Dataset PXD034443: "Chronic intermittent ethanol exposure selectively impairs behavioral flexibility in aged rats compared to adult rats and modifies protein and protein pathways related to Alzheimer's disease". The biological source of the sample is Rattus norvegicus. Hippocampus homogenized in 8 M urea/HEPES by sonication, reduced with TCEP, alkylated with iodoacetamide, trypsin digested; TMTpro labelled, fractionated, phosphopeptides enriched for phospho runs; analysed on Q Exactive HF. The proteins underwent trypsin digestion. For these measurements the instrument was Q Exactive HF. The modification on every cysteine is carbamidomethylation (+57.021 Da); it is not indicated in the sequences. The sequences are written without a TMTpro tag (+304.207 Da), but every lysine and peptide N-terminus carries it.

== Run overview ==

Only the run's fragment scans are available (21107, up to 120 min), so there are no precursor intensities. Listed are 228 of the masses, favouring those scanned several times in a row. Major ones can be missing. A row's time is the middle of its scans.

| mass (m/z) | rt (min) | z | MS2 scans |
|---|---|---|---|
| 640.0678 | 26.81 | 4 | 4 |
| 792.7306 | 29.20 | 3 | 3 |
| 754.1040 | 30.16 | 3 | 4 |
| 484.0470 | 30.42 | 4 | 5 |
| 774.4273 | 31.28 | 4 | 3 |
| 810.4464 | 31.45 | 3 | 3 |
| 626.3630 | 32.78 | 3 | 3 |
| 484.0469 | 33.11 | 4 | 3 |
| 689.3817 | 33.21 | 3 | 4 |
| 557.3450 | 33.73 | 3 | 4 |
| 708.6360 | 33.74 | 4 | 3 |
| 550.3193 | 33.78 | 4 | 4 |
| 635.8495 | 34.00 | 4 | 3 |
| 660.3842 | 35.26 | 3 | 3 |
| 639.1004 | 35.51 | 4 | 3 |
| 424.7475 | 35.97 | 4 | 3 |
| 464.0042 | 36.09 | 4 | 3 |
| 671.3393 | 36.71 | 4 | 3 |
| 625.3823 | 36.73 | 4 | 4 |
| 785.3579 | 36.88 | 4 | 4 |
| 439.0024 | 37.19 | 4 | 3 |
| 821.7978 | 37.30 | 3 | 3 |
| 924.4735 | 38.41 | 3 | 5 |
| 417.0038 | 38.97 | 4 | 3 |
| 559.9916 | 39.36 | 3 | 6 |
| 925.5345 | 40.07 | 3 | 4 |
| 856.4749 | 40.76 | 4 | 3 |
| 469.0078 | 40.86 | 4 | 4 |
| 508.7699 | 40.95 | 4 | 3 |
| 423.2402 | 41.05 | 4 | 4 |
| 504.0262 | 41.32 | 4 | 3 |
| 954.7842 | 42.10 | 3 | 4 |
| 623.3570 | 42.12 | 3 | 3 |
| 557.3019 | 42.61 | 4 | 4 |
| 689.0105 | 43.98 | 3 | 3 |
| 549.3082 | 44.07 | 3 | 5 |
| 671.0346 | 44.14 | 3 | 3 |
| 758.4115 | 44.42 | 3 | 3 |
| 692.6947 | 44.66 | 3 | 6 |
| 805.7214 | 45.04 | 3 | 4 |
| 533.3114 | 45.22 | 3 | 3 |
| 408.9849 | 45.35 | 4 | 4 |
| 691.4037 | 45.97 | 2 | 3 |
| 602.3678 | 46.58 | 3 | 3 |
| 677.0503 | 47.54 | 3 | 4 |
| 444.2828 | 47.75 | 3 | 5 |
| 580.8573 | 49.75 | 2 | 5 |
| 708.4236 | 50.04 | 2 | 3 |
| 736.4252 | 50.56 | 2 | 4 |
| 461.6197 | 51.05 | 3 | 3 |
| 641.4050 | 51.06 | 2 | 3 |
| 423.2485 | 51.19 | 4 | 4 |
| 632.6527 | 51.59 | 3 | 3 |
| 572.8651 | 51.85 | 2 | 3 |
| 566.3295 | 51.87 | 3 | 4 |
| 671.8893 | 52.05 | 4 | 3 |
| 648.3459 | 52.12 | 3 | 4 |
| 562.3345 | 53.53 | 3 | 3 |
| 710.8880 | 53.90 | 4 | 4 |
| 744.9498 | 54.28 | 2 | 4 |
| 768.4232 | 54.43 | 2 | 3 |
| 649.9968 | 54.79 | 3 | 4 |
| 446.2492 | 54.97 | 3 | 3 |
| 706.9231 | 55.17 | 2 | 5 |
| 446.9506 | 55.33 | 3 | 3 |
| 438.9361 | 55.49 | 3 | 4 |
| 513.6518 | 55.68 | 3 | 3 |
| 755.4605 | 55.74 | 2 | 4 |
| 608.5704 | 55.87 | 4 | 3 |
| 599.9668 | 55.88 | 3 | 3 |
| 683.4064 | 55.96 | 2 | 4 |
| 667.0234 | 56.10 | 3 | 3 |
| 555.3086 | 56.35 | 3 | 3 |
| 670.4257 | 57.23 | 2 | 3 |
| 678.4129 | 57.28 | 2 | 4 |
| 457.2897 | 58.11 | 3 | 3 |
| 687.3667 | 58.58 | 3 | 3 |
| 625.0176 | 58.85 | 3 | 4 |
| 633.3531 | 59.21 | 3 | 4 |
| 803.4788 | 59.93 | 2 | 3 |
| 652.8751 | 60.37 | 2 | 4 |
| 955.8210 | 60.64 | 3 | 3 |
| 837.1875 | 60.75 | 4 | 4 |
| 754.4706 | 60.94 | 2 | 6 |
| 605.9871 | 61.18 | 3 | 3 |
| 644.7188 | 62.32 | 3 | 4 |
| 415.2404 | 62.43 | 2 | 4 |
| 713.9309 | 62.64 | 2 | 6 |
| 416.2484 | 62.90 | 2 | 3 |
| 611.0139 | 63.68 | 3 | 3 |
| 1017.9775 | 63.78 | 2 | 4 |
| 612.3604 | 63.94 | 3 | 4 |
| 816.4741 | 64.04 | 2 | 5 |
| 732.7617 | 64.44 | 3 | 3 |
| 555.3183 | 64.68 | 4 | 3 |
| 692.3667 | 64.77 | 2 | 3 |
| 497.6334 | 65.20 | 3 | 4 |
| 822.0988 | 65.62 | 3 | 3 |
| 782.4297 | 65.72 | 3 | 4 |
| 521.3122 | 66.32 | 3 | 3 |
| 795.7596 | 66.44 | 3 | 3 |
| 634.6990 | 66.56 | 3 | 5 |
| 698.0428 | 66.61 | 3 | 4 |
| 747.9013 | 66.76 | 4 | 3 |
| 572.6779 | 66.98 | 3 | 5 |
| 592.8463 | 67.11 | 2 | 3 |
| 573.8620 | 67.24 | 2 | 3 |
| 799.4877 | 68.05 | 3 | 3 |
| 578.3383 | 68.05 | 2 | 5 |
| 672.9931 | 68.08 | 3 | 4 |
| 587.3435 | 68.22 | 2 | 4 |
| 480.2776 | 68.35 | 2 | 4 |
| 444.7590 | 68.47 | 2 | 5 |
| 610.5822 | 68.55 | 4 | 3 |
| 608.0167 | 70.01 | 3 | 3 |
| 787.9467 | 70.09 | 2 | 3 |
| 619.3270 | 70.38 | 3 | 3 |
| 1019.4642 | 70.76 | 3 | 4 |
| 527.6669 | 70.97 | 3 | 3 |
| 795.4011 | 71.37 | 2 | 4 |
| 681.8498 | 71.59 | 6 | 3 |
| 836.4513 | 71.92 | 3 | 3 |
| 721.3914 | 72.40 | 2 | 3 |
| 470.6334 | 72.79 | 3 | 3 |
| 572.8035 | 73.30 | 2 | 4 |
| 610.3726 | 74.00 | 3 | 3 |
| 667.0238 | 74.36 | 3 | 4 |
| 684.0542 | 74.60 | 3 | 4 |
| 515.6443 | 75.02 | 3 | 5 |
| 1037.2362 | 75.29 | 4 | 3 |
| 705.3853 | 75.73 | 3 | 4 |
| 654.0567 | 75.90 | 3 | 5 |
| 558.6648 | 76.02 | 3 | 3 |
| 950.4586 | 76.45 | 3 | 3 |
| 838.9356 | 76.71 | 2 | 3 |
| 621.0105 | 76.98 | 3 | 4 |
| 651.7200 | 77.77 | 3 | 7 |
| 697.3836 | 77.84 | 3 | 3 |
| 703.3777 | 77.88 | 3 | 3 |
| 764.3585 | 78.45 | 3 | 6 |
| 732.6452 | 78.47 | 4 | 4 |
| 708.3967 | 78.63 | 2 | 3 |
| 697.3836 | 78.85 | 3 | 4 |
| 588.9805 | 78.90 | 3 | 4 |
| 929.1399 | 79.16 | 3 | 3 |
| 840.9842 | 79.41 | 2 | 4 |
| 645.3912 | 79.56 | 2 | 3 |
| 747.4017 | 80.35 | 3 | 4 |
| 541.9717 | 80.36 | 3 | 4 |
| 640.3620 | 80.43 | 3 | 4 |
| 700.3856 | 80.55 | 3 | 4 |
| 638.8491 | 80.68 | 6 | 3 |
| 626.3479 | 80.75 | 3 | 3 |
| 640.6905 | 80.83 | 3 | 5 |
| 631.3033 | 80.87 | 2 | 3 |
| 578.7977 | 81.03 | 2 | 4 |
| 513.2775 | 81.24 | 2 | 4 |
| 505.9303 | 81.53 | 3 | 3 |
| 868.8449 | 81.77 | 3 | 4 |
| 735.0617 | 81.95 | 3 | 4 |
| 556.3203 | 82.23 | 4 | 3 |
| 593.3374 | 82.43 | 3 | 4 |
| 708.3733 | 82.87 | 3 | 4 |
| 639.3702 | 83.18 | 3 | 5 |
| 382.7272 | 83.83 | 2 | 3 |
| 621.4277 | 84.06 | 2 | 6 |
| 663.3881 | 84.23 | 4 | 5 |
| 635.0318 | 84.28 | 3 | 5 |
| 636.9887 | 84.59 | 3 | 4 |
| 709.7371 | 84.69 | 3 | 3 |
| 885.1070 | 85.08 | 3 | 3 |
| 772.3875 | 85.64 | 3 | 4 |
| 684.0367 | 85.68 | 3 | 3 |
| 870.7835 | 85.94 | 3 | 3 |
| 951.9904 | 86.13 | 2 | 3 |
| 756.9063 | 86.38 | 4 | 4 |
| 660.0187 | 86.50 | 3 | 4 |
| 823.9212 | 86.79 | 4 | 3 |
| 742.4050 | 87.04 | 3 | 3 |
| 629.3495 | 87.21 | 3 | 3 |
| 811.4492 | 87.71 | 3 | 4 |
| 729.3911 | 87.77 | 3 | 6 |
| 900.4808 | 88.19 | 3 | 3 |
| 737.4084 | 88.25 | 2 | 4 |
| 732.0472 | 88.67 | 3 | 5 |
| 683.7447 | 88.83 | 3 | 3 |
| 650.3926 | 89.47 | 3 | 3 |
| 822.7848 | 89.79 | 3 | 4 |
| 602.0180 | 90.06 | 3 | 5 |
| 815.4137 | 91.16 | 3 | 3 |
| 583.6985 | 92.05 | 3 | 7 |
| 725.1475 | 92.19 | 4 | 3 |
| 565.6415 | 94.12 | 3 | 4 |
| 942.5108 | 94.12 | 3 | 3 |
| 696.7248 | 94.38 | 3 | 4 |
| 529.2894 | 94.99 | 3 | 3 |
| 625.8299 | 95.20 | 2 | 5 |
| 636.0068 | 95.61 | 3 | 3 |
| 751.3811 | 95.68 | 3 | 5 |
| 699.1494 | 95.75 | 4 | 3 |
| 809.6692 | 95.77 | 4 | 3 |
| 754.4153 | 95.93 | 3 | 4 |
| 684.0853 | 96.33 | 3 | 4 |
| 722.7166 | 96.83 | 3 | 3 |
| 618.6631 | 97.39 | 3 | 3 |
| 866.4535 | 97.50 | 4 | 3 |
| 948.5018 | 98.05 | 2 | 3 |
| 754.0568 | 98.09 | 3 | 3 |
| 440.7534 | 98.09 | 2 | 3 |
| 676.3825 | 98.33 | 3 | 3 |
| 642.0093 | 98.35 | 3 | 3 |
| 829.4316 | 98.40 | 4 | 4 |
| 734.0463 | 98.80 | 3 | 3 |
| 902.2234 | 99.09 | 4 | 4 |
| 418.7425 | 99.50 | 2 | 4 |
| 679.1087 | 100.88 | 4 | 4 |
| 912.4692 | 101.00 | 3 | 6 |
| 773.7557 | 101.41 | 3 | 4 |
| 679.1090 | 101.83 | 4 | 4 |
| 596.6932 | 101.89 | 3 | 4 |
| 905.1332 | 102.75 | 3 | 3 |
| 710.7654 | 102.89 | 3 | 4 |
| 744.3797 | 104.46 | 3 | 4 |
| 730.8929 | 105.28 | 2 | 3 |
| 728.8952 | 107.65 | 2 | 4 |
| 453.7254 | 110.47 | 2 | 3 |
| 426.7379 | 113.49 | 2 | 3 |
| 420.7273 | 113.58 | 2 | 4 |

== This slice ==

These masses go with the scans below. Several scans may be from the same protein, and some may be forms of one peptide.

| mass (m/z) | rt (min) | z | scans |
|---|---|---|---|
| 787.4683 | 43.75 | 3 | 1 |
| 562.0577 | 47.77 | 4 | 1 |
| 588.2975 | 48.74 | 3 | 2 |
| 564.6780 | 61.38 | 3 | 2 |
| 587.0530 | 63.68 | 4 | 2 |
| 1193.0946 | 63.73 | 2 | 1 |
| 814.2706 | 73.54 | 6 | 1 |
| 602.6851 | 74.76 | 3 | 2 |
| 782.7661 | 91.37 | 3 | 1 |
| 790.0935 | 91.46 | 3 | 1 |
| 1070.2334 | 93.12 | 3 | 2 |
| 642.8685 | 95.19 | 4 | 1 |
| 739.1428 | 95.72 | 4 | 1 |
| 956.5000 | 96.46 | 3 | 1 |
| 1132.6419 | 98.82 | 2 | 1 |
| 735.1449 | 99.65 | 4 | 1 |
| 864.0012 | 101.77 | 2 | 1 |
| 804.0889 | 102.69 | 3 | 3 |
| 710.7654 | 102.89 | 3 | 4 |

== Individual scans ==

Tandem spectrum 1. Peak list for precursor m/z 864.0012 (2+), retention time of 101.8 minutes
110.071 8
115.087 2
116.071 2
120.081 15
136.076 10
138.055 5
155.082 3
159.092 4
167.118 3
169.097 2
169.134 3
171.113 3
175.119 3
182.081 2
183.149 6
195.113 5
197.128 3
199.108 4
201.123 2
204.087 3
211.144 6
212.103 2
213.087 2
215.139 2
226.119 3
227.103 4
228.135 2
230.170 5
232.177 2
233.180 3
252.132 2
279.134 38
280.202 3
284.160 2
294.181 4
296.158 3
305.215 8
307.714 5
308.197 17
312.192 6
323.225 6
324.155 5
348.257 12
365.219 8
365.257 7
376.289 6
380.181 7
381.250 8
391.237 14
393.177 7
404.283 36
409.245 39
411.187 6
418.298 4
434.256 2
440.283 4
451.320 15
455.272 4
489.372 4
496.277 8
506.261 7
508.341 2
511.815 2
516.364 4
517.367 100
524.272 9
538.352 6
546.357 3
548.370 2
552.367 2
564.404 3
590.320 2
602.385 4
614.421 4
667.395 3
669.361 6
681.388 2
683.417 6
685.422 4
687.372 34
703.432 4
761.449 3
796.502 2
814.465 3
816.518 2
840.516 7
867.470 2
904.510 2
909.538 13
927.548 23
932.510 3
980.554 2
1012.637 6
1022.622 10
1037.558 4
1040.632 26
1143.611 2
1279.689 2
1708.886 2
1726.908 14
Best hit: VIPPESLPPLTPY
Estimated confidence: 99%
Peak identities: 182.081 is y1, 279.134 is y2, 380.181 is y3, 590.320 is y5, 687.372 is y6, 404.283 is b1, 517.367 is b2, 614.421 is b3, 840.516 is b5, 927.548 is b6, 1040.632 is b7, 669.361 is y6-H2O, 909.538 is b6-H2O, 1022.622 is b7-H2O, 376.289 is a1, 489.372 is a2, 1012.637 is a7, 167.118 is int PP-CO, 171.113 is int TP-CO, 183.149 is int IP-CO, 195.113 is int PP, 197.128 is int LT-H2O, 199.108 is int TP, 201.123 is int SL, 211.144 is int IP, 215.139 is int LT, 227.103 is int PE, 294.181 is int PLT-H2O, 308.197 is int IPP, 312.192 is int PLT, 324.155 is int PPE, 409.245 is int PPLT, 411.187 is int PPES, 524.272 is int PPESL, 136.076 is Y immonium, 305.215 is tag ion

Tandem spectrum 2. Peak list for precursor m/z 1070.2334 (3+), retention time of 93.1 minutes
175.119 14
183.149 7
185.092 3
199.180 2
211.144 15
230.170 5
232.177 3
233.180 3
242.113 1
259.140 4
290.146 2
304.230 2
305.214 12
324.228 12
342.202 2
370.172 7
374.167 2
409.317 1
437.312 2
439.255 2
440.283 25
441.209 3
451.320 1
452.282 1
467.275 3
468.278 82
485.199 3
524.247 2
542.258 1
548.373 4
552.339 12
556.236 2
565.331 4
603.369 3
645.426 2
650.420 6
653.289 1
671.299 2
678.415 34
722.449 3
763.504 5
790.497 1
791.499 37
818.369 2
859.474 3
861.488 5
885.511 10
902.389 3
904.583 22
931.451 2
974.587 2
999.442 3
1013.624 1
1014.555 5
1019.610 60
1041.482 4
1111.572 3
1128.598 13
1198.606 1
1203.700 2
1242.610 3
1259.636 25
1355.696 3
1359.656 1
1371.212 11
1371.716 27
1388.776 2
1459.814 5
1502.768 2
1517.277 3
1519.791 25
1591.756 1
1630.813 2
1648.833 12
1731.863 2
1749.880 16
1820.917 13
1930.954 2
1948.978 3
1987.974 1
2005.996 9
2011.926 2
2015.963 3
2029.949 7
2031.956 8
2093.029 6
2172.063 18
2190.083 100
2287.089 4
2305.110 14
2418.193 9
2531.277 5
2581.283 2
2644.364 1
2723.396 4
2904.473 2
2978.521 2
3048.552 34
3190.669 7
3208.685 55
Best hit: YPLIIDPSGQATEFIMNEYKDR
Estimated confidence: 99%
Peak identities: 175.119 is y1, 290.146 is y2, 722.449 is y3, 885.511 is y4, 1014.555 is y5, 1128.598 is y6, 1259.636 is y7, 1519.791 is y9, 1648.833 is y10, 1749.880 is y11, 1820.917 is y12, 1948.978 is y13, 2005.996 is y14, 2093.029 is y15, 2190.083 is y16, 2305.110 is y17, 2418.193 is y18, 2531.277 is y19, 2644.364 is y20, 1371.212 is y21++, 468.278 is b1, 565.331 is b2, 678.415 is b3, 791.499 is b4, 904.583 is b5, 1019.610 is b6, 1203.700 is b8, 1388.776 is b10, 1459.814 is b11, 1111.572 is y6-NH3, 1242.610 is y7-NH3, 1355.696 is y8-NH3, 1502.768 is y9-NH3, 1630.813 is y10-H2O, 1731.863 is y11-H2O, 1930.954 is y13-H2O, 1987.974 is y14-H2O, 2172.063 is y16-H2O, 2287.089 is y17-H2O, 2723.396 is y21-H2O, 440.283 is a1, 650.420 is a3, 763.504 is a4, 3208.685 is parent, 183.149 is int PL-CO, 185.092 is int PS, 211.144 is int PL, 242.113 is int PSG, 324.228 is int PLI, 342.202 is int IID, 370.172 is int PSGQ, 437.312 is int PLII, 439.255 is int IIDP, 441.209 is int PSGQA, 542.258 is int PSGQAT, 552.339 is int PLIID, 305.214 is tag ion, 1371.716 is y21++ isotope

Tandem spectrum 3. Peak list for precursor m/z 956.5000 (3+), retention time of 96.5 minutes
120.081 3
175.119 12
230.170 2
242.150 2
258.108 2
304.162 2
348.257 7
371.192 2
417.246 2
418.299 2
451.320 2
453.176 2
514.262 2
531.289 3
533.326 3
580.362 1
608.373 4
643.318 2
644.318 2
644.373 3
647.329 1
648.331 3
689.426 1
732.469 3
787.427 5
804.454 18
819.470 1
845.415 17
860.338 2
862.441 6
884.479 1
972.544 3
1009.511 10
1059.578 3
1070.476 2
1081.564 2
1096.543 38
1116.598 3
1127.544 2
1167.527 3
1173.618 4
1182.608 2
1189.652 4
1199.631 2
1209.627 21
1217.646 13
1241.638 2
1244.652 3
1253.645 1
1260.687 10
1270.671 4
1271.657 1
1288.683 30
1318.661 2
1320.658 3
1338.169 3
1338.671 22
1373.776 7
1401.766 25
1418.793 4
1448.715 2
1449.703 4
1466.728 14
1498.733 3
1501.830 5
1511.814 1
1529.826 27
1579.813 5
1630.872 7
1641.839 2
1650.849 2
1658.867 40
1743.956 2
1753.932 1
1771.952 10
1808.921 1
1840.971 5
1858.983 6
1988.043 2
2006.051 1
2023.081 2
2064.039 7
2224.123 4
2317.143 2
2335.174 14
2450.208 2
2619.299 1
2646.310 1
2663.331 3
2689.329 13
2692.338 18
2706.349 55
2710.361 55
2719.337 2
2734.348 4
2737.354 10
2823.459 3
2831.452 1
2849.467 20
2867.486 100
Best hit: LDRDPASGTALQEISFW[Dioxidation]LNLER
Estimated confidence: 90%
Peak identities: 175.119 is y1, 304.162 is y2, 417.246 is y3, 531.289 is y4, 644.373 is y5, 862.441 is y6, 1009.511 is y7, 1096.543 is y8, 1209.627 is y9, 1338.671 is y10, 1466.728 is y11, 1579.813 is y12, 1650.849 is y13, 1808.921 is y15, 2064.039 is y18, 2335.174 is y20, 2450.208 is y21, 418.299 is b1, 533.326 is b2, 689.426 is b3, 804.454 is b4, 972.544 is b6, 1059.578 is b7, 1116.598 is b8, 1217.646 is b9, 1288.683 is b10, 1401.766 is b11, 1529.826 is b12, 1658.867 is b13, 1771.952 is b14, 1858.983 is b15, 2006.051 is b16, 2224.123 is b17, 514.262 is y4-NH3, 845.415 is y6-NH3, 1320.658 is y10-H2O, 1448.715 is y11-H2O, 1449.703 is y11-NH3, 2317.143 is y20-H2O, 787.427 is b4-NH3, 884.479 is b5-NH3, 1199.631 is b9-H2O, 1270.671 is b10-H2O, 1271.657 is b10-NH3, 1511.814 is b12-H2O, 1641.839 is b13-NH3, 1753.932 is b14-H2O, 1840.971 is b15-H2O, 1988.043 is b16-H2O, 1189.652 is a9, 1260.687 is a10, 1373.776 is a11, 1501.830 is a12, 1630.872 is a13, 1743.956 is a14, 2867.486 is parent, 242.150 is int LQ, 258.108 is int QE, 371.192 is int LQE, 453.176 is int SFW[Dioxidation], 120.081 is F immonium

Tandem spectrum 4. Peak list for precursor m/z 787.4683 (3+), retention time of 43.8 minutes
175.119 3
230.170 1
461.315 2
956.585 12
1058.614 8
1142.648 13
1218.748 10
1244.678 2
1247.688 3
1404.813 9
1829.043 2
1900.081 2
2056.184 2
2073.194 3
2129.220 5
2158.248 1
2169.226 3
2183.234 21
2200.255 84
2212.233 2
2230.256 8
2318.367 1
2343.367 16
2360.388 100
Best hit: RAPVIDADKPVSSQLR
Estimated confidence: 90%
Peak identities: 175.119 is y1, 1218.748 is y8, 1404.813 is y10, 1829.043 is y14, 1900.081 is y15, 461.315 is b1, 956.585 is b6, 1142.648 is b8, 2073.194 is b14, 2056.184 is b14-NH3, 2360.388 is parent

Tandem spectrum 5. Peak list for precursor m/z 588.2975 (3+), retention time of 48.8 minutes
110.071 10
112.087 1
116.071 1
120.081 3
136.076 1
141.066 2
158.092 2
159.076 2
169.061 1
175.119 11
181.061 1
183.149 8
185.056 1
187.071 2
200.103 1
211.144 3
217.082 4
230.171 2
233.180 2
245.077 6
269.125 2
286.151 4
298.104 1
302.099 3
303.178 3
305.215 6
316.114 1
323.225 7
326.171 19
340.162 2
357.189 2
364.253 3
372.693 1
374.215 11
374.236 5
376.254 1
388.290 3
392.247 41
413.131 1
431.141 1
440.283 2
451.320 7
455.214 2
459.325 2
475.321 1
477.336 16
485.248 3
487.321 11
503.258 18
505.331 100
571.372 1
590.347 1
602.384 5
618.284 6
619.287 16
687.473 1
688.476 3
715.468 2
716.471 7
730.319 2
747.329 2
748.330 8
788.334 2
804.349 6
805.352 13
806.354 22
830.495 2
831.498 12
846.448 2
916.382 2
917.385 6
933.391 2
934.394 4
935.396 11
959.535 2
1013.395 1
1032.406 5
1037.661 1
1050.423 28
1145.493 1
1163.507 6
Best hit: SIPLDEGEDEAQR
Estimated confidence: 99%
Peak identities: 175.119 is y1, 303.178 is y2, 374.215 is y3, 503.258 is y4, 618.284 is y5, 747.329 is y6, 804.349 is y7, 933.391 is y8, 392.247 is b1, 505.331 is b2, 602.384 is b3, 715.468 is b4, 830.495 is b5, 959.535 is b6, 158.092 is y1-NH3, 286.151 is y2-NH3, 357.189 is y3-NH3, 485.248 is y4-H2O, 487.321 is b2-H2O, 364.253 is a1, 477.336 is a2, 687.473 is a4, 159.076 is int EG-CO, 169.061 is int EG-H2O, 183.149 is int IP-CO, 187.071 is int EG, 200.103 is int AQ, 211.144 is int IP, 217.082 is int DE-CO, 245.077 is int DE, 298.104 is int EGE-H2O, 302.099 is int DEG, 316.114 is int EGE, 326.171 is int PLD, 431.141 is int DEGE, 455.214 is int PLDE, 112.087 is R-NH3 immonium, 305.215 is tag ion

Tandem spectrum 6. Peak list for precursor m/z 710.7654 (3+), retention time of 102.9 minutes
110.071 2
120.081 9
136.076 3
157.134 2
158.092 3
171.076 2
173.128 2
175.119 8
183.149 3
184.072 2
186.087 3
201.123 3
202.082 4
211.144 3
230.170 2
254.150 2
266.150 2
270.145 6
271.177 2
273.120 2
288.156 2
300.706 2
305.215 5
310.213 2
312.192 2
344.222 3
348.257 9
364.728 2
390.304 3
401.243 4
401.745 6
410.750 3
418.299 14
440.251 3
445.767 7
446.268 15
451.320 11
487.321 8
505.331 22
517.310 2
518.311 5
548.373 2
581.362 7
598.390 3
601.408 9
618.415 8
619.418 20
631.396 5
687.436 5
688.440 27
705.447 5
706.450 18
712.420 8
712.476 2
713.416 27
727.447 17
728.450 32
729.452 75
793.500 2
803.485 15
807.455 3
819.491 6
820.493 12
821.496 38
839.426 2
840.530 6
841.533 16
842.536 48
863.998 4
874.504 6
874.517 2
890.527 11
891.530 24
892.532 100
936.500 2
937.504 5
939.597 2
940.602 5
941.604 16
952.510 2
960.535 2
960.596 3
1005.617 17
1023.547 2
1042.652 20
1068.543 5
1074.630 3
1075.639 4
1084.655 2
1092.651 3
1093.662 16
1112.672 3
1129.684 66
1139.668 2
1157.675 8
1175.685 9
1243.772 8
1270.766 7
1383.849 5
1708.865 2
Best hit: LSLSNAISTVLPLTQLR
Estimated confidence: 99%
Peak identities: 175.119 is y1, 517.310 is y4, 727.447 is y6, 840.530 is y7, 939.597 is y8, 418.299 is b1, 505.331 is b2, 618.415 is b3, 705.447 is b4, 819.491 is b5, 890.527 is b6, 158.092 is y1-NH3, 271.177 is y2-NH3, 487.321 is b2-H2O, 687.436 is b4-H2O, 390.304 is a1, 305.215 is tag ion

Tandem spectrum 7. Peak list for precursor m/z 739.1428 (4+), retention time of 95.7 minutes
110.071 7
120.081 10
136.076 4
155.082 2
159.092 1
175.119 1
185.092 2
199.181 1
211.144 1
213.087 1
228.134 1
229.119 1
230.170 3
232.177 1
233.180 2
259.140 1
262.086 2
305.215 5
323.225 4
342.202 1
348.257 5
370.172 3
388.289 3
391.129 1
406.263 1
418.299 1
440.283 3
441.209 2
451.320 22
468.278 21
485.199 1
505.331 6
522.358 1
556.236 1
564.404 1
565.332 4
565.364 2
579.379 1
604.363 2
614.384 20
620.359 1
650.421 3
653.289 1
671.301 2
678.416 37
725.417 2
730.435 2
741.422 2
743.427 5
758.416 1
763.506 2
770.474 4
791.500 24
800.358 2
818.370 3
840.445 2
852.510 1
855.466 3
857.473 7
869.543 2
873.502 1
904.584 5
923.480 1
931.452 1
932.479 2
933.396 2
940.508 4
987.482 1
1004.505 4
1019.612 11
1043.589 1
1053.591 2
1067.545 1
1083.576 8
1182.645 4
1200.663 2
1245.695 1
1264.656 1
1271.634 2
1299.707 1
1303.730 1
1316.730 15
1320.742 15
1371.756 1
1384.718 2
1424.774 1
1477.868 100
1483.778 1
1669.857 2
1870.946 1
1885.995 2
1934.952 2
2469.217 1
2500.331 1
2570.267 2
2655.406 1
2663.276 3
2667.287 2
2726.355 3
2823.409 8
Relative to scan 2, the neutral mass is about 255.14 Da lighter. Recurring here: that scan's b1, b2, b3, b4, b5 and b6. Shifted by that mass: scan 2's y7 to 1004.505 (y5 here), y9 to 1264.656 (y7 here), y16 to 1934.952 (y14 here).
Best hit: YPLIIDPSGQATEFIM[Oxidation]NEYK
Estimated confidence: 99%
Peak identities: 451.320 is y1, 614.384 is y2, 743.427 is y3, 857.473 is y4, 1004.505 is y5, 1264.656 is y7, 1934.952 is y14, 468.278 is b1, 565.332 is b2, 678.416 is b3, 791.500 is b4, 904.584 is b5, 1019.612 is b6, 725.417 is y3-H2O, 840.445 is y4-NH3, 940.508 is y5-CH4SO, 987.482 is y5-NH3, 1053.591 is y6-CH4SO, 1200.663 is y7-CH4SO, 1870.946 is y14-CH4SO, 1371.756 is b10-NH3, 440.283 is a1, 650.421 is a3, 763.506 is a4, 342.202 is int IID, 370.172 is int PSGQ, 391.129 is int M[Oxidation]NE, 441.209 is int PSGQA, 120.081 is F immonium, 136.076 is Y immonium, 305.215 is tag ion

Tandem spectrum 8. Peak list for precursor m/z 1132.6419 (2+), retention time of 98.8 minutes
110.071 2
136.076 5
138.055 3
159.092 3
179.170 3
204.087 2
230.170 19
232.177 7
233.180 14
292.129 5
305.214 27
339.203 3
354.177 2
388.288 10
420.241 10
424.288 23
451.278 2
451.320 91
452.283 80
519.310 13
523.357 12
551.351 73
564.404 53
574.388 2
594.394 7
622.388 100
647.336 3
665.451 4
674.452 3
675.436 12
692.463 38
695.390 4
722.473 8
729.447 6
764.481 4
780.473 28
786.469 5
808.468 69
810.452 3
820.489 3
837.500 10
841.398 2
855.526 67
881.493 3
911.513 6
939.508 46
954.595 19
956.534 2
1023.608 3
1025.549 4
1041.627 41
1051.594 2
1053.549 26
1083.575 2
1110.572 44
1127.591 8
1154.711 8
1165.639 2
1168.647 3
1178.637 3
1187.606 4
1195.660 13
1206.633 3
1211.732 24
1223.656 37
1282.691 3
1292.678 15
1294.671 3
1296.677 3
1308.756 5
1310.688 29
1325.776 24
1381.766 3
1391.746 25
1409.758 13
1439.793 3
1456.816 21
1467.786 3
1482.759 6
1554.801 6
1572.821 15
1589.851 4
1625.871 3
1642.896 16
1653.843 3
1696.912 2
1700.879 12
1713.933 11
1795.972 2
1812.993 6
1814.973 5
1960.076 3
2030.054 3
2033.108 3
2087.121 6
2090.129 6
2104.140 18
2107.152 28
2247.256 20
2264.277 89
Best hit: FVAWMNGLSVYQIK
Estimated confidence: 99%
Peak identities: 451.320 is y1, 564.404 is y2, 692.463 is y3, 855.526 is y4, 954.595 is y5, 1041.627 is y6, 1154.711 is y7, 1211.732 is y8, 1325.776 is y9, 1456.816 is y10, 1642.896 is y11, 1713.933 is y12, 1812.993 is y13, 452.283 is b1, 551.351 is b2, 622.388 is b3, 808.468 is b4, 939.508 is b5, 1053.549 is b6, 1110.572 is b7, 1223.656 is b8, 1310.688 is b9, 1409.758 is b10, 1572.821 is b11, 1700.879 is b12, 674.452 is y3-H2O, 675.436 is y3-NH3, 1023.608 is y6-H2O, 1308.756 is y9-NH3, 1439.793 is y10-NH3, 1625.871 is y11-NH3, 1696.912 is y12-NH3, 1206.633 is b8-NH3, 1292.678 is b9-H2O, 1391.746 is b10-H2O, 1554.801 is b11-H2O, 424.288 is a1, 523.357 is a2, 594.394 is a3, 780.473 is a4, 911.513 is a5, 1025.549 is a6, 1195.660 is a8, 1282.691 is a9, 1381.766 is a10, 2264.277 is parent, 292.129 is int YQ, 136.076 is Y immonium, 159.092 is W immonium, 305.214 is tag ion

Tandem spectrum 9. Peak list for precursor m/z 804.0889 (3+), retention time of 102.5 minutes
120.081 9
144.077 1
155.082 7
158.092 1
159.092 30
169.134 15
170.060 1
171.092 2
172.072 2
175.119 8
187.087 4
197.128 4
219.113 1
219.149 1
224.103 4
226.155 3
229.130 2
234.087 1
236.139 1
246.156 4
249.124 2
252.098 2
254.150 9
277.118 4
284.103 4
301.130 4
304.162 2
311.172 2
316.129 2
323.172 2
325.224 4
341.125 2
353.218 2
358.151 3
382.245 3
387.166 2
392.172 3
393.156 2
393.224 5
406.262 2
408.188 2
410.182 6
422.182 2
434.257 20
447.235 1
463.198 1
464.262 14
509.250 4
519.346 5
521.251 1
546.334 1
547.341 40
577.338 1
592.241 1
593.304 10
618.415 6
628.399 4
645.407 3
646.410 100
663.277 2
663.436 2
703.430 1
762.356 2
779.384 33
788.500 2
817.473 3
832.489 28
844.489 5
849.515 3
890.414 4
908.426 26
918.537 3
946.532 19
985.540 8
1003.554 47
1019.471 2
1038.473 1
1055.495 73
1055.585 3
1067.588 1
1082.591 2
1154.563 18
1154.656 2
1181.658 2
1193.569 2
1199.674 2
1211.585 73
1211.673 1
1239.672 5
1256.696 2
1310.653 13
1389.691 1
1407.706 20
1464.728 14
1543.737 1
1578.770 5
Best hit: Q[Deamidated]IVWNGPVGVFEWEAFAR
Estimated confidence: 99%
Peak identities: 175.119 is y1, 246.156 is y2, 393.224 is y3, 464.262 is y4, 593.304 is y5, 779.384 is y6, 908.426 is y7, 1055.495 is y8, 1154.563 is y9, 1211.585 is y10, 1310.653 is y11, 1407.706 is y12, 1464.728 is y13, 1578.770 is y14, 434.257 is b1, 547.341 is b2, 646.410 is b3, 832.489 is b4, 946.532 is b5, 1003.554 is b6, 1199.674 is b8, 1256.696 is b9, 158.092 is y1-NH3, 229.130 is y2-NH3, 447.235 is y4-NH3, 762.356 is y6-NH3, 890.414 is y7-H2O, 1038.473 is y8-NH3, 1193.569 is y10-H2O, 1389.691 is y12-H2O, 628.399 is b3-H2O, 985.540 is b6-H2O, 1082.591 is b7-H2O, 1181.658 is b8-H2O, 1239.672 is b9-NH3, 406.262 is a1, 519.346 is a2, 618.415 is a3, 918.537 is a5, 144.077 is int NG-CO, 155.082 is int GP, 169.134 is int PV-CO, 172.072 is int NG, 197.128 is int PV, 219.113 is int AF, 249.124 is int FE-CO, 254.150 is int GPV, 277.118 is int FE, 301.130 is int WN, 311.172 is int GPVG, 316.129 is int EW, 353.218 is int PVGV, 358.151 is int WNG, 387.166 is int WEA, 463.198 is int FEW, 592.241 is int FEWE, 120.081 is F immonium, 159.092 is W immonium

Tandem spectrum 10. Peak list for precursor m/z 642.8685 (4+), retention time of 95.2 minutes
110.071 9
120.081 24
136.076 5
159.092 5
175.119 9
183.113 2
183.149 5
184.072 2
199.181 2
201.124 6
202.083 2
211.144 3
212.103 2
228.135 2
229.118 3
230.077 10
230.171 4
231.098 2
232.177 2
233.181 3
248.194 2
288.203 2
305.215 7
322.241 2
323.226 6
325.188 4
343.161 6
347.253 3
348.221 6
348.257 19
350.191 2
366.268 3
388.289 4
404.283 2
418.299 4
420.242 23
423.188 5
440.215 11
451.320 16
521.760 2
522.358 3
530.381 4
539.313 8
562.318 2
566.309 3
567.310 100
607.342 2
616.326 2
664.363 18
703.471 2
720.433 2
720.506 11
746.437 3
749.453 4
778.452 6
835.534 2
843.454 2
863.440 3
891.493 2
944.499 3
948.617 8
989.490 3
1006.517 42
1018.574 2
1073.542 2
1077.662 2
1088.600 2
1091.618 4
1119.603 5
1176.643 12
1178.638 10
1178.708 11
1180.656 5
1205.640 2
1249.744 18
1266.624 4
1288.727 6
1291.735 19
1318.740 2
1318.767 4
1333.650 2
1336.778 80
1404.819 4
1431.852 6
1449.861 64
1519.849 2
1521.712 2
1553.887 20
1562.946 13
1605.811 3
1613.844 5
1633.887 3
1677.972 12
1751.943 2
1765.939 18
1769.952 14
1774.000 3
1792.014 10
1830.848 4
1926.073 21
Best hit: DFPLNDLLSATELDKIR
Estimated confidence: 99%
Peak identities: 175.119 is y1, 288.203 is y2, 720.506 is y3, 835.534 is y4, 948.617 is y5, 1077.662 is y6, 1178.708 is y7, 1249.744 is y8, 1336.778 is y9, 1449.861 is y10, 1562.946 is y11, 1677.972 is y12, 1792.014 is y13, 420.242 is b1, 567.310 is b2, 664.363 is b3, 891.493 is b5, 1006.517 is b6, 1119.603 is b7, 1318.767 is y9-H2O, 1431.852 is y10-H2O, 1774.000 is y13-H2O, 989.490 is b6-NH3, 539.313 is a2, 183.113 is int LS-H2O, 183.149 is int PL-CO, 201.124 is int LS, 202.083 is int ND-CO, 211.144 is int PL, 228.135 is int LN, 229.118 is int DL, 230.077 is int ND, 231.098 is int TE, 325.188 is int PLN, 343.161 is int LND, 440.215 is int PLND, 120.081 is F immonium, 305.215 is tag ion

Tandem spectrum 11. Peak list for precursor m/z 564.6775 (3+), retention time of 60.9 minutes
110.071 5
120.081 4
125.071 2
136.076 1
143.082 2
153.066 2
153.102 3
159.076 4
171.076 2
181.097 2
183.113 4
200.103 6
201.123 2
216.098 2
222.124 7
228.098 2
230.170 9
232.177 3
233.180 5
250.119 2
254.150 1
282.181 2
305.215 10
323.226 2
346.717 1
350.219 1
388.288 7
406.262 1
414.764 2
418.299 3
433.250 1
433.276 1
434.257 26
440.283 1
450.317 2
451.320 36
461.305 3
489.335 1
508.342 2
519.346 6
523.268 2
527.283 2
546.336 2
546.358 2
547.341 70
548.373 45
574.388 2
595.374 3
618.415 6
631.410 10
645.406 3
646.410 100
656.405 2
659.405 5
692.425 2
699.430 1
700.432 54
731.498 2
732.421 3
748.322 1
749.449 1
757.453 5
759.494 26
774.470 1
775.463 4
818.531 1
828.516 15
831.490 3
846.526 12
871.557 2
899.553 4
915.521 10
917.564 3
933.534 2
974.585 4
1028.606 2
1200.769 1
Best hit: EIVLSAGST[Dehydrated]PK
Estimated confidence: 85%
Close rivals: EIVLSAGS[Dehydrated]TPK [5%]
Peak identities, assuming the first: 451.320 is y1, 548.373 is y2, 631.410 is y3, 775.463 is y5, 933.534 is y7, 434.257 is b1, 547.341 is b2, 646.410 is b3, 759.494 is b4, 846.526 is b5, 917.564 is b6, 974.585 is b7, 700.432 is y4-H2O, 757.453 is y5-H2O, 915.521 is y7-H2O, 1028.606 is y8-H2O, 828.516 is b5-H2O, 899.553 is b6-H2O, 406.262 is a1, 519.346 is a2, 618.415 is a3, 731.498 is a4, 818.531 is a5, 143.082 is int ST[Dehydrated]-CO, 153.066 is int ST[Dehydrated]-H2O, 153.102 is int T[Dehydrated]P-CO, 159.076 is int SA, 171.076 is int ST[Dehydrated], 181.097 is int T[Dehydrated]P, 183.113 is int LS-H2O, 201.123 is int LS, 216.098 is int SAG, 228.098 is int GST[Dehydrated], 305.215 is tag ion

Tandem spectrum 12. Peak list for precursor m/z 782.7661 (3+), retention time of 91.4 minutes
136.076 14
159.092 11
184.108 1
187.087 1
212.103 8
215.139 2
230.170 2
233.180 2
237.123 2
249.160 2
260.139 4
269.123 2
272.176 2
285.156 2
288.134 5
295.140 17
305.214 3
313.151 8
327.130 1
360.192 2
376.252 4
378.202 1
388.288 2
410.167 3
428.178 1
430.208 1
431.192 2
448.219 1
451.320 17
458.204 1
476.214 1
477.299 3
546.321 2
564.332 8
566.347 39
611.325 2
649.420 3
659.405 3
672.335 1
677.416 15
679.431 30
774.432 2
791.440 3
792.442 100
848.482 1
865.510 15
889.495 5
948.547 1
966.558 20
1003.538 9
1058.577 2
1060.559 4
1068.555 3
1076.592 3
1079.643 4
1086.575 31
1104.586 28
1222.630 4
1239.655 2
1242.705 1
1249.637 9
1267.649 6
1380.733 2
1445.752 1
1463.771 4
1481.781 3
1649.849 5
Best hit: ATSIDPNTYITWIDK
Estimated confidence: 99%
Peak identities: 451.320 is y1, 566.347 is y2, 679.431 is y3, 865.510 is y4, 966.558 is y5, 1079.643 is y6, 1242.705 is y7, 376.252 is b1, 477.299 is b2, 564.332 is b3, 677.416 is b4, 792.442 is b5, 889.495 is b6, 1003.538 is b7, 1104.586 is b8, 1267.649 is b9, 1380.733 is b10, 1481.781 is b11, 848.482 is y4-NH3, 948.547 is y5-H2O, 546.321 is b3-H2O, 659.405 is b4-H2O, 774.432 is b5-H2O, 1086.575 is b8-H2O, 1249.637 is b9-H2O, 1463.771 is b11-H2O, 1649.849 is b12-H2O, 649.420 is a4, 1076.592 is a8, 1239.655 is a9, 184.108 is int PN-CO, 212.103 is int PN, 215.139 is int IT, 260.139 is int TW-CO, 288.134 is int TW, 295.140 is int PNT-H2O, 313.151 is int PNT, 327.130 is int DPN, 360.192 is int TYI-H2O, 378.202 is int TYI, 428.178 is int DPNT, 476.214 is int PNTY, 136.076 is Y immonium, 159.092 is W immonium, 305.214 is tag ion

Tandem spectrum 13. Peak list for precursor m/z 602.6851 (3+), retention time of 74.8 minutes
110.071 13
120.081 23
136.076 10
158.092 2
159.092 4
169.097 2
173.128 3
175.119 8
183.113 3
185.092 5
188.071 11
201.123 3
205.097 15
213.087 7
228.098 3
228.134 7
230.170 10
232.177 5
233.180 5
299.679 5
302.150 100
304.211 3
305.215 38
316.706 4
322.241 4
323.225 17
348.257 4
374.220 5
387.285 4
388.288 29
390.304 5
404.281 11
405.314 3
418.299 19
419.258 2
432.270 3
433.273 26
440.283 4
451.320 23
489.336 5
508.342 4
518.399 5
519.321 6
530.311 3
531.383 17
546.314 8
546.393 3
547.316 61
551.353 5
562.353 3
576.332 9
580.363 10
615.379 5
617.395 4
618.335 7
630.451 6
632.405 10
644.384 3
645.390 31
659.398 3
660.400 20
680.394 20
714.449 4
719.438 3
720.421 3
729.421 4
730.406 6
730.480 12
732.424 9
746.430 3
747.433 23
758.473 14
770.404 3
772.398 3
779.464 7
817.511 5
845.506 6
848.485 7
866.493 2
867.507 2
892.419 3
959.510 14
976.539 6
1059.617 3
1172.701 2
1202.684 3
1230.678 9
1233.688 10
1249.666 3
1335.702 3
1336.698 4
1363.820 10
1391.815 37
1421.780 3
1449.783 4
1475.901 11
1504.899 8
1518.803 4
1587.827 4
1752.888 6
Best hit: QNISPDKIPW
Estimated confidence: 99%
Peak identities: 205.097 is y1, 302.150 is y2, 1059.617 is y6, 530.311 is y6++, 433.273 is b1, 547.316 is b2, 660.400 is b3, 747.433 is b4, 959.510 is b6, 1391.815 is b7, 1504.899 is b8, 729.421 is b4-H2O, 730.406 is b4-NH3, 519.321 is a2, 632.405 is a3, 719.438 is a4, 1363.820 is a7, 645.390 is int PDK, 732.424 is int SPDK, 758.473 is int PDKI, 159.092 is W immonium, 305.215 is tag ion

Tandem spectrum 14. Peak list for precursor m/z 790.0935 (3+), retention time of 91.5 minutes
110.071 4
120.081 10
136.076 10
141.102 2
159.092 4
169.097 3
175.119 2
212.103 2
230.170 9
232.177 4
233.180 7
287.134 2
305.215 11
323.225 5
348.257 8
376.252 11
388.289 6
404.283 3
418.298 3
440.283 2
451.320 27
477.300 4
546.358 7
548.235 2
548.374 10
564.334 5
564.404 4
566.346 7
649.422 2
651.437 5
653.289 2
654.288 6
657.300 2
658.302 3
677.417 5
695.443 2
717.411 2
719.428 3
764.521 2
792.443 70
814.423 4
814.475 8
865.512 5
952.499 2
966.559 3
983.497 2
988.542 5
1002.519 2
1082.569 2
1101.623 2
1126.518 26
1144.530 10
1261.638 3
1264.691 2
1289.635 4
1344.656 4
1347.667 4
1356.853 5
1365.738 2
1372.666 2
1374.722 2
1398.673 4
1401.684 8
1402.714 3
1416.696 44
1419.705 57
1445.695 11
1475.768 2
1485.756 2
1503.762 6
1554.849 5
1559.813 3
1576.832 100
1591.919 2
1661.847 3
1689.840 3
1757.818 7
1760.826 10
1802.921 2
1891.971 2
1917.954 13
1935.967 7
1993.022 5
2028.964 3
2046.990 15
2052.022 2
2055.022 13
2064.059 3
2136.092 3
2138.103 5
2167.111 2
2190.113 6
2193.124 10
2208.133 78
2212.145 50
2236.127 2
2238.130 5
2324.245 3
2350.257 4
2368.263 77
Best hit: no peptide assigned

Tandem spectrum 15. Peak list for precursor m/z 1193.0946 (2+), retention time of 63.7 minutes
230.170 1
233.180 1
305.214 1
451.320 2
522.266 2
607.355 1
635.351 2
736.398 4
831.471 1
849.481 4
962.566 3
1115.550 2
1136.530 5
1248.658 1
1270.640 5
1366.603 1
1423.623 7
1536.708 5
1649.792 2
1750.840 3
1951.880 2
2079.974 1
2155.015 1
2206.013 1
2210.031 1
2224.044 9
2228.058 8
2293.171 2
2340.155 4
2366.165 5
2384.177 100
Best hit: GCITIIGGGDTATCCAK, carrying a sodium ion in place of a proton (+21.982 Da) at an undetermined site
Estimated confidence: 90%
Peak identities: 451.320 is y1, 1115.550 is y7, 1366.603 is y10, 1423.623 is y11, 1536.708 is y12, 1649.792 is y13, 1750.840 is y14, 522.266 is b2, 635.351 is b3, 736.398 is b4, 849.481 is b5, 962.566 is b6, 1270.640 is b10, 831.471 is b5-H2O, 607.355 is a3, 305.214 is tag ion

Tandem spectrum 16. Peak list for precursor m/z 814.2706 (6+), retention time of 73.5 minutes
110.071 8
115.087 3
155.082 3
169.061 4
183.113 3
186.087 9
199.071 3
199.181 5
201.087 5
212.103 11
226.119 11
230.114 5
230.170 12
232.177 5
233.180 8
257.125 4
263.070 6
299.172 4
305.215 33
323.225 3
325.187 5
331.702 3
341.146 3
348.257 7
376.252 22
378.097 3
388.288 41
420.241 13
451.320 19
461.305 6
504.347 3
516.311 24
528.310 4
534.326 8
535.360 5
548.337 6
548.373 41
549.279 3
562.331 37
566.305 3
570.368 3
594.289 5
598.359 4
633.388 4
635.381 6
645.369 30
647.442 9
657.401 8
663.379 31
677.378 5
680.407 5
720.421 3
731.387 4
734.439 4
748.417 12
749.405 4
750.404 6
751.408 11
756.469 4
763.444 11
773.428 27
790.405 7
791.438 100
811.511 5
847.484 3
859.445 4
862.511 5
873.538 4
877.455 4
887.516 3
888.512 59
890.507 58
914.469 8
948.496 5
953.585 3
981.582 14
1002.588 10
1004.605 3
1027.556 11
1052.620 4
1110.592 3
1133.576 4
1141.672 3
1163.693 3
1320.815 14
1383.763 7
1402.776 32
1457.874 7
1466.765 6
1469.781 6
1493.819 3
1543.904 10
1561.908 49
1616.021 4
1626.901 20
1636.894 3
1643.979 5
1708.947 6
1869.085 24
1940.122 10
Best hit: AWTQVLLGQAEDKAEVDM[Oxidation]DTDAPQVSHKPGGEPK
Estimated confidence: 90%
Peak identities: 451.320 is y1, 548.373 is y2, 734.439 is y4, 888.512 is y6, 1320.815 is y7, 1457.874 is y8, 1643.979 is y10, 1869.085 is y12, 1940.122 is y13, 376.252 is b1, 562.331 is b2, 663.379 is b3, 791.438 is b4, 890.507 is b5, 645.369 is b3-H2O, 773.428 is b4-H2O, 348.257 is a1, 635.381 is a3, 763.444 is a4, 862.511 is a5, 155.082 is int PG, 186.087 is int GQ, 201.087 is int AE, 212.103 is int PGG, 226.119 is int PQ, 230.114 is int TQ, 257.125 is int GQA, 263.070 is int DM[Oxidation], 299.172 is int LGQ, 325.187 is int PQV, 341.146 is int PGGE, 378.097 is int DM[Oxidation]D, 504.347 is int KA, 548.337 is int DK, 549.279 is int PQVSH, 570.368 is int HK, 633.388 is int KAE, 657.401 is int SHK, 677.378 is int EDK, 748.417 is int AEDK, 756.469 is int VSHK, 981.582 is int PQVSHK, 110.071 is H immonium, 305.215 is tag ion

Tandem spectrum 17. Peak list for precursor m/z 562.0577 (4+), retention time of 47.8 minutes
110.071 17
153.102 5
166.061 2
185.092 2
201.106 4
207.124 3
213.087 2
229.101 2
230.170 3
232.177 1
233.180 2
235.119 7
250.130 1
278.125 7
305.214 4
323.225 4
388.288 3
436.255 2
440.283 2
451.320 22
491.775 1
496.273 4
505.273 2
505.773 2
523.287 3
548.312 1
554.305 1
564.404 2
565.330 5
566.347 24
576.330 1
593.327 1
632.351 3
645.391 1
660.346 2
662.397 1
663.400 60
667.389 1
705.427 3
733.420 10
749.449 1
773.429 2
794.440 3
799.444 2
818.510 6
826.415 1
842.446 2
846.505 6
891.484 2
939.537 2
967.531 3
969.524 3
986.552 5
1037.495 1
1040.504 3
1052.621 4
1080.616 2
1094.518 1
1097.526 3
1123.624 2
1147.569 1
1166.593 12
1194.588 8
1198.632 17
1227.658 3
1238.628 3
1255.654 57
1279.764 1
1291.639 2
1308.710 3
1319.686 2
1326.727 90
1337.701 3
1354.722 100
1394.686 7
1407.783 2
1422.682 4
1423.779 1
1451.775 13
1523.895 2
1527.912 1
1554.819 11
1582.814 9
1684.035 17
Best hit: MSHLGRPDGVPMPDK
Estimated confidence: 99%
Peak identities: 451.320 is y1, 566.347 is y2, 663.400 is y3, 794.440 is y4, 436.255 is b1, 523.287 is b2, 660.346 is b3, 773.429 is b4, 986.552 is b6, 1198.632 is b8, 1255.654 is b9, 1354.722 is b10, 1451.775 is b11, 1582.814 is b12, 645.391 is y3-H2O, 505.273 is b2-H2O, 969.524 is b6-NH3, 1238.628 is b9-NH3, 1337.701 is b10-NH3, 632.351 is a3, 1227.658 is a9, 1326.727 is a10, 1423.779 is a11, 1554.819 is a12, 185.092 is int PD-CO, 201.106 is int PM-CO, 213.087 is int PD, 229.101 is int PM, 110.071 is H immonium, 305.214 is tag ion

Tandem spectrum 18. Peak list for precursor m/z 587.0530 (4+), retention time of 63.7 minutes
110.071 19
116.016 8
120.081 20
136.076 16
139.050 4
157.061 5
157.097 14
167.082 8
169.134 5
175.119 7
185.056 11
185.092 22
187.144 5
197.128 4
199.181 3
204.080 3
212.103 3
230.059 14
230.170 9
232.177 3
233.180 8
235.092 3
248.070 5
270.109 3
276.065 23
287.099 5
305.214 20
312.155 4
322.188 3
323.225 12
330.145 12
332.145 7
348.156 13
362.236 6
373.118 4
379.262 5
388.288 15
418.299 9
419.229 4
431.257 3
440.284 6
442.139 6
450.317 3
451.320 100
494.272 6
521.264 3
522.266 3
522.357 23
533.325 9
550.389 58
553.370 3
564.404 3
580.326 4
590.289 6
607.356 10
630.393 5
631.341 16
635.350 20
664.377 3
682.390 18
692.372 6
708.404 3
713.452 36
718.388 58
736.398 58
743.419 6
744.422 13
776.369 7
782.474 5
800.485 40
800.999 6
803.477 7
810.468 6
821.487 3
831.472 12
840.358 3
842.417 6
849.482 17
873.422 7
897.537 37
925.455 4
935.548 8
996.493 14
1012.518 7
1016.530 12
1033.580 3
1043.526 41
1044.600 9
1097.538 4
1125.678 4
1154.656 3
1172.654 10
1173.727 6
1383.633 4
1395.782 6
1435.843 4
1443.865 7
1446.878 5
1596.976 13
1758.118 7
Against scan 15, this peptide measures about 39.99 Da lighter. The peaks in common include that scan's b2, b3, b4, b5 and y1. Shifted by that mass: scan 15's y11 to 1383.633.
Best hit: GCITIIGGGDTAT[Dehydrated]CCAK
Estimated confidence: 85%
Peak identities: 451.320 is y1, 522.357 is y2, 682.390 is y3, 842.417 is y4, 925.455 is y5, 996.493 is y6, 1097.538 is y7, 1383.633 is y11, 362.236 is b1, 522.266 is b2, 635.350 is b3, 736.398 is b4, 849.482 is b5, 664.377 is y3-H2O, 718.388 is b4-H2O, 831.472 is b5-H2O, 494.272 is a2, 607.356 is a3, 708.404 is a4, 821.487 is a5, 287.099 is int GGGD, 305.214 is tag ion

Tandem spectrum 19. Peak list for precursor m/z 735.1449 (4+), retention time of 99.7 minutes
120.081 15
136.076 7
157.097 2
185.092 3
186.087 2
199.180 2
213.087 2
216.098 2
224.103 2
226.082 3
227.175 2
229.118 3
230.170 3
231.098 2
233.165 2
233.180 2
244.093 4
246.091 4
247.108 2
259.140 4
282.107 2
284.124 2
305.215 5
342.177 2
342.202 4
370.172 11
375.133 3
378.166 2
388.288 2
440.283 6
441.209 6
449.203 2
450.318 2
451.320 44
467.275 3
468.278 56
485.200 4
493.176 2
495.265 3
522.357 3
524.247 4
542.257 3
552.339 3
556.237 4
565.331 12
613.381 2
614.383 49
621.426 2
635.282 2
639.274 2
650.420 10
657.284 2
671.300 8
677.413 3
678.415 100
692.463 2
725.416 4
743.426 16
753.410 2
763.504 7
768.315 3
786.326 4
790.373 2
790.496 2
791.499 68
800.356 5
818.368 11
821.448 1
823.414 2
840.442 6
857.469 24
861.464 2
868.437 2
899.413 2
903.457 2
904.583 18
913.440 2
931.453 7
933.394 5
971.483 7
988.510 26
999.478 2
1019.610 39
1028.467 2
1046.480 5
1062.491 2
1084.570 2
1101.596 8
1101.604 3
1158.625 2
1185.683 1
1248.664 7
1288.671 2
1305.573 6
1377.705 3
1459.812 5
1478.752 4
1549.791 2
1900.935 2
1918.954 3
Compared with scan 7, this peptide measures about 15.99 Da lighter. The peaks in common include that scan's b3, b4, b5, b6, y1, y2, y3 and y4. Shifted by that mass: scan 7's y5 to 988.510, y7 to 1248.664, y14 to 1918.954.
Best hit: YPLIIDPSGQATEFIMNEYK
Estimated confidence: 99%
Peak identities: 451.320 is y1, 614.383 is y2, 743.426 is y3, 857.469 is y4, 988.510 is y5, 1101.596 is y6, 1248.664 is y7, 1377.705 is y8, 1478.752 is y9, 1549.791 is y10, 1918.954 is y14, 468.278 is b1, 565.331 is b2, 678.415 is b3, 791.499 is b4, 904.583 is b5, 1019.610 is b6, 1459.812 is b11, 725.416 is y3-H2O, 840.442 is y4-NH3, 971.483 is y5-NH3, 1084.570 is y6-NH3, 1900.935 is y14-H2O, 1185.683 is b8-H2O, 440.283 is a1, 650.420 is a3, 763.504 is a4, 157.097 is int PS-CO, 185.092 is int PS, 186.087 is int GQ, 199.180 is int LI-CO, 213.087 is int DP, 216.098 is int NE-CO, 226.082 is int NE-H2O, 227.175 is int LI, 229.118 is int ID, 231.098 is int TE, 244.093 is int NE, 246.091 is int MN, 342.202 is int IID, 370.172 is int PSGQ, 375.133 is int MNE, 378.166 is int TEF, 441.209 is int PSGQA, 449.203 is int ATEF, 542.257 is int PSGQAT, 552.339 is int PLIID, 120.081 is F immonium, 136.076 is Y immonium, 305.215 is tag ion

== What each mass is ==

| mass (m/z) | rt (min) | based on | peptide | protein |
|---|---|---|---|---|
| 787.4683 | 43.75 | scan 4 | RAPVIDADKPVSSQLR | Dync1h1 |
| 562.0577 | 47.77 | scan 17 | MSHLGRPDGVPMPDK | Pgk1 |
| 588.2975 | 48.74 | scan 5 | SIPLDEGEDEAQR | a variant or close relative of Dync1h1 |
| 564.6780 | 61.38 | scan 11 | EIVLSAGST[Dehydrated]PK (site uncertain) | Dync1h1 |
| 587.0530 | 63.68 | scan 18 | GCITIIGGGDTAT[Dehydrated]CCAK | Pgk1 |
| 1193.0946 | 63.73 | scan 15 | GCITIIGGGDTATCCAK, carrying a sodium ion in place of a proton (+21.982 Da) at an undetermined site | Pgk1 |
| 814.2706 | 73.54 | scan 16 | AWTQVLLGQAEDKAEVDM[Oxidation]DTDAPQVSHKPGGEPK | Dync1h1 |
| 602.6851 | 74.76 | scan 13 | QNISPDKIPW | Dync1h1 |
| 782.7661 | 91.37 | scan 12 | ATSIDPNTYITWIDK | Dync1h1 |
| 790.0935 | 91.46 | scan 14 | unknown | - |
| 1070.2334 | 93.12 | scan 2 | YPLIIDPSGQATEFIMNEYKDR | Dync1h1 |
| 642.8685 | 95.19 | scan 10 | DFPLNDLLSATELDKIR | Dync1h1 |
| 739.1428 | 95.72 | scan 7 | YPLIIDPSGQATEFIM[Oxidation]NEYK | Dync1h1 |
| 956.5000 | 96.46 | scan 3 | LDRDPASGTALQEISFW[Dioxidation]LNLER | Dync1h1 |
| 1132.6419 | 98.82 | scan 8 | FVAWMNGLSVYQIK | Dync1h1 |
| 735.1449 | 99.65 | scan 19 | YPLIIDPSGQATEFIMNEYK | Dync1h1 |
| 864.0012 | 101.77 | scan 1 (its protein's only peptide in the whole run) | VIPPESLPPLTPY | Abi3 (rests on one peptide) |
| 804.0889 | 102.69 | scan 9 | Q[Deamidated]IVWNGPVGVFEWEAFAR | Pgk1 |
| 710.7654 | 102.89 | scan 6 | LSLSNAISTVLPLTQLR | Dync1h1 |

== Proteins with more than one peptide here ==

- Scans 2, 3, 4, 5, 6, 7, 8, 10, 11, 12, 13, 16 and 19: 12 peptides of Cytoplasmic dynein 1 heavy chain 1 (Dync1h1, P38650) or of its close relatives.
- Scans 9, 15, 17 and 18: 3 peptides of Phosphoglycerate kinase 1 (Pgk1, P16617). These scans cover residues 61-75, 333-350 and 366-382 of its 417 residues.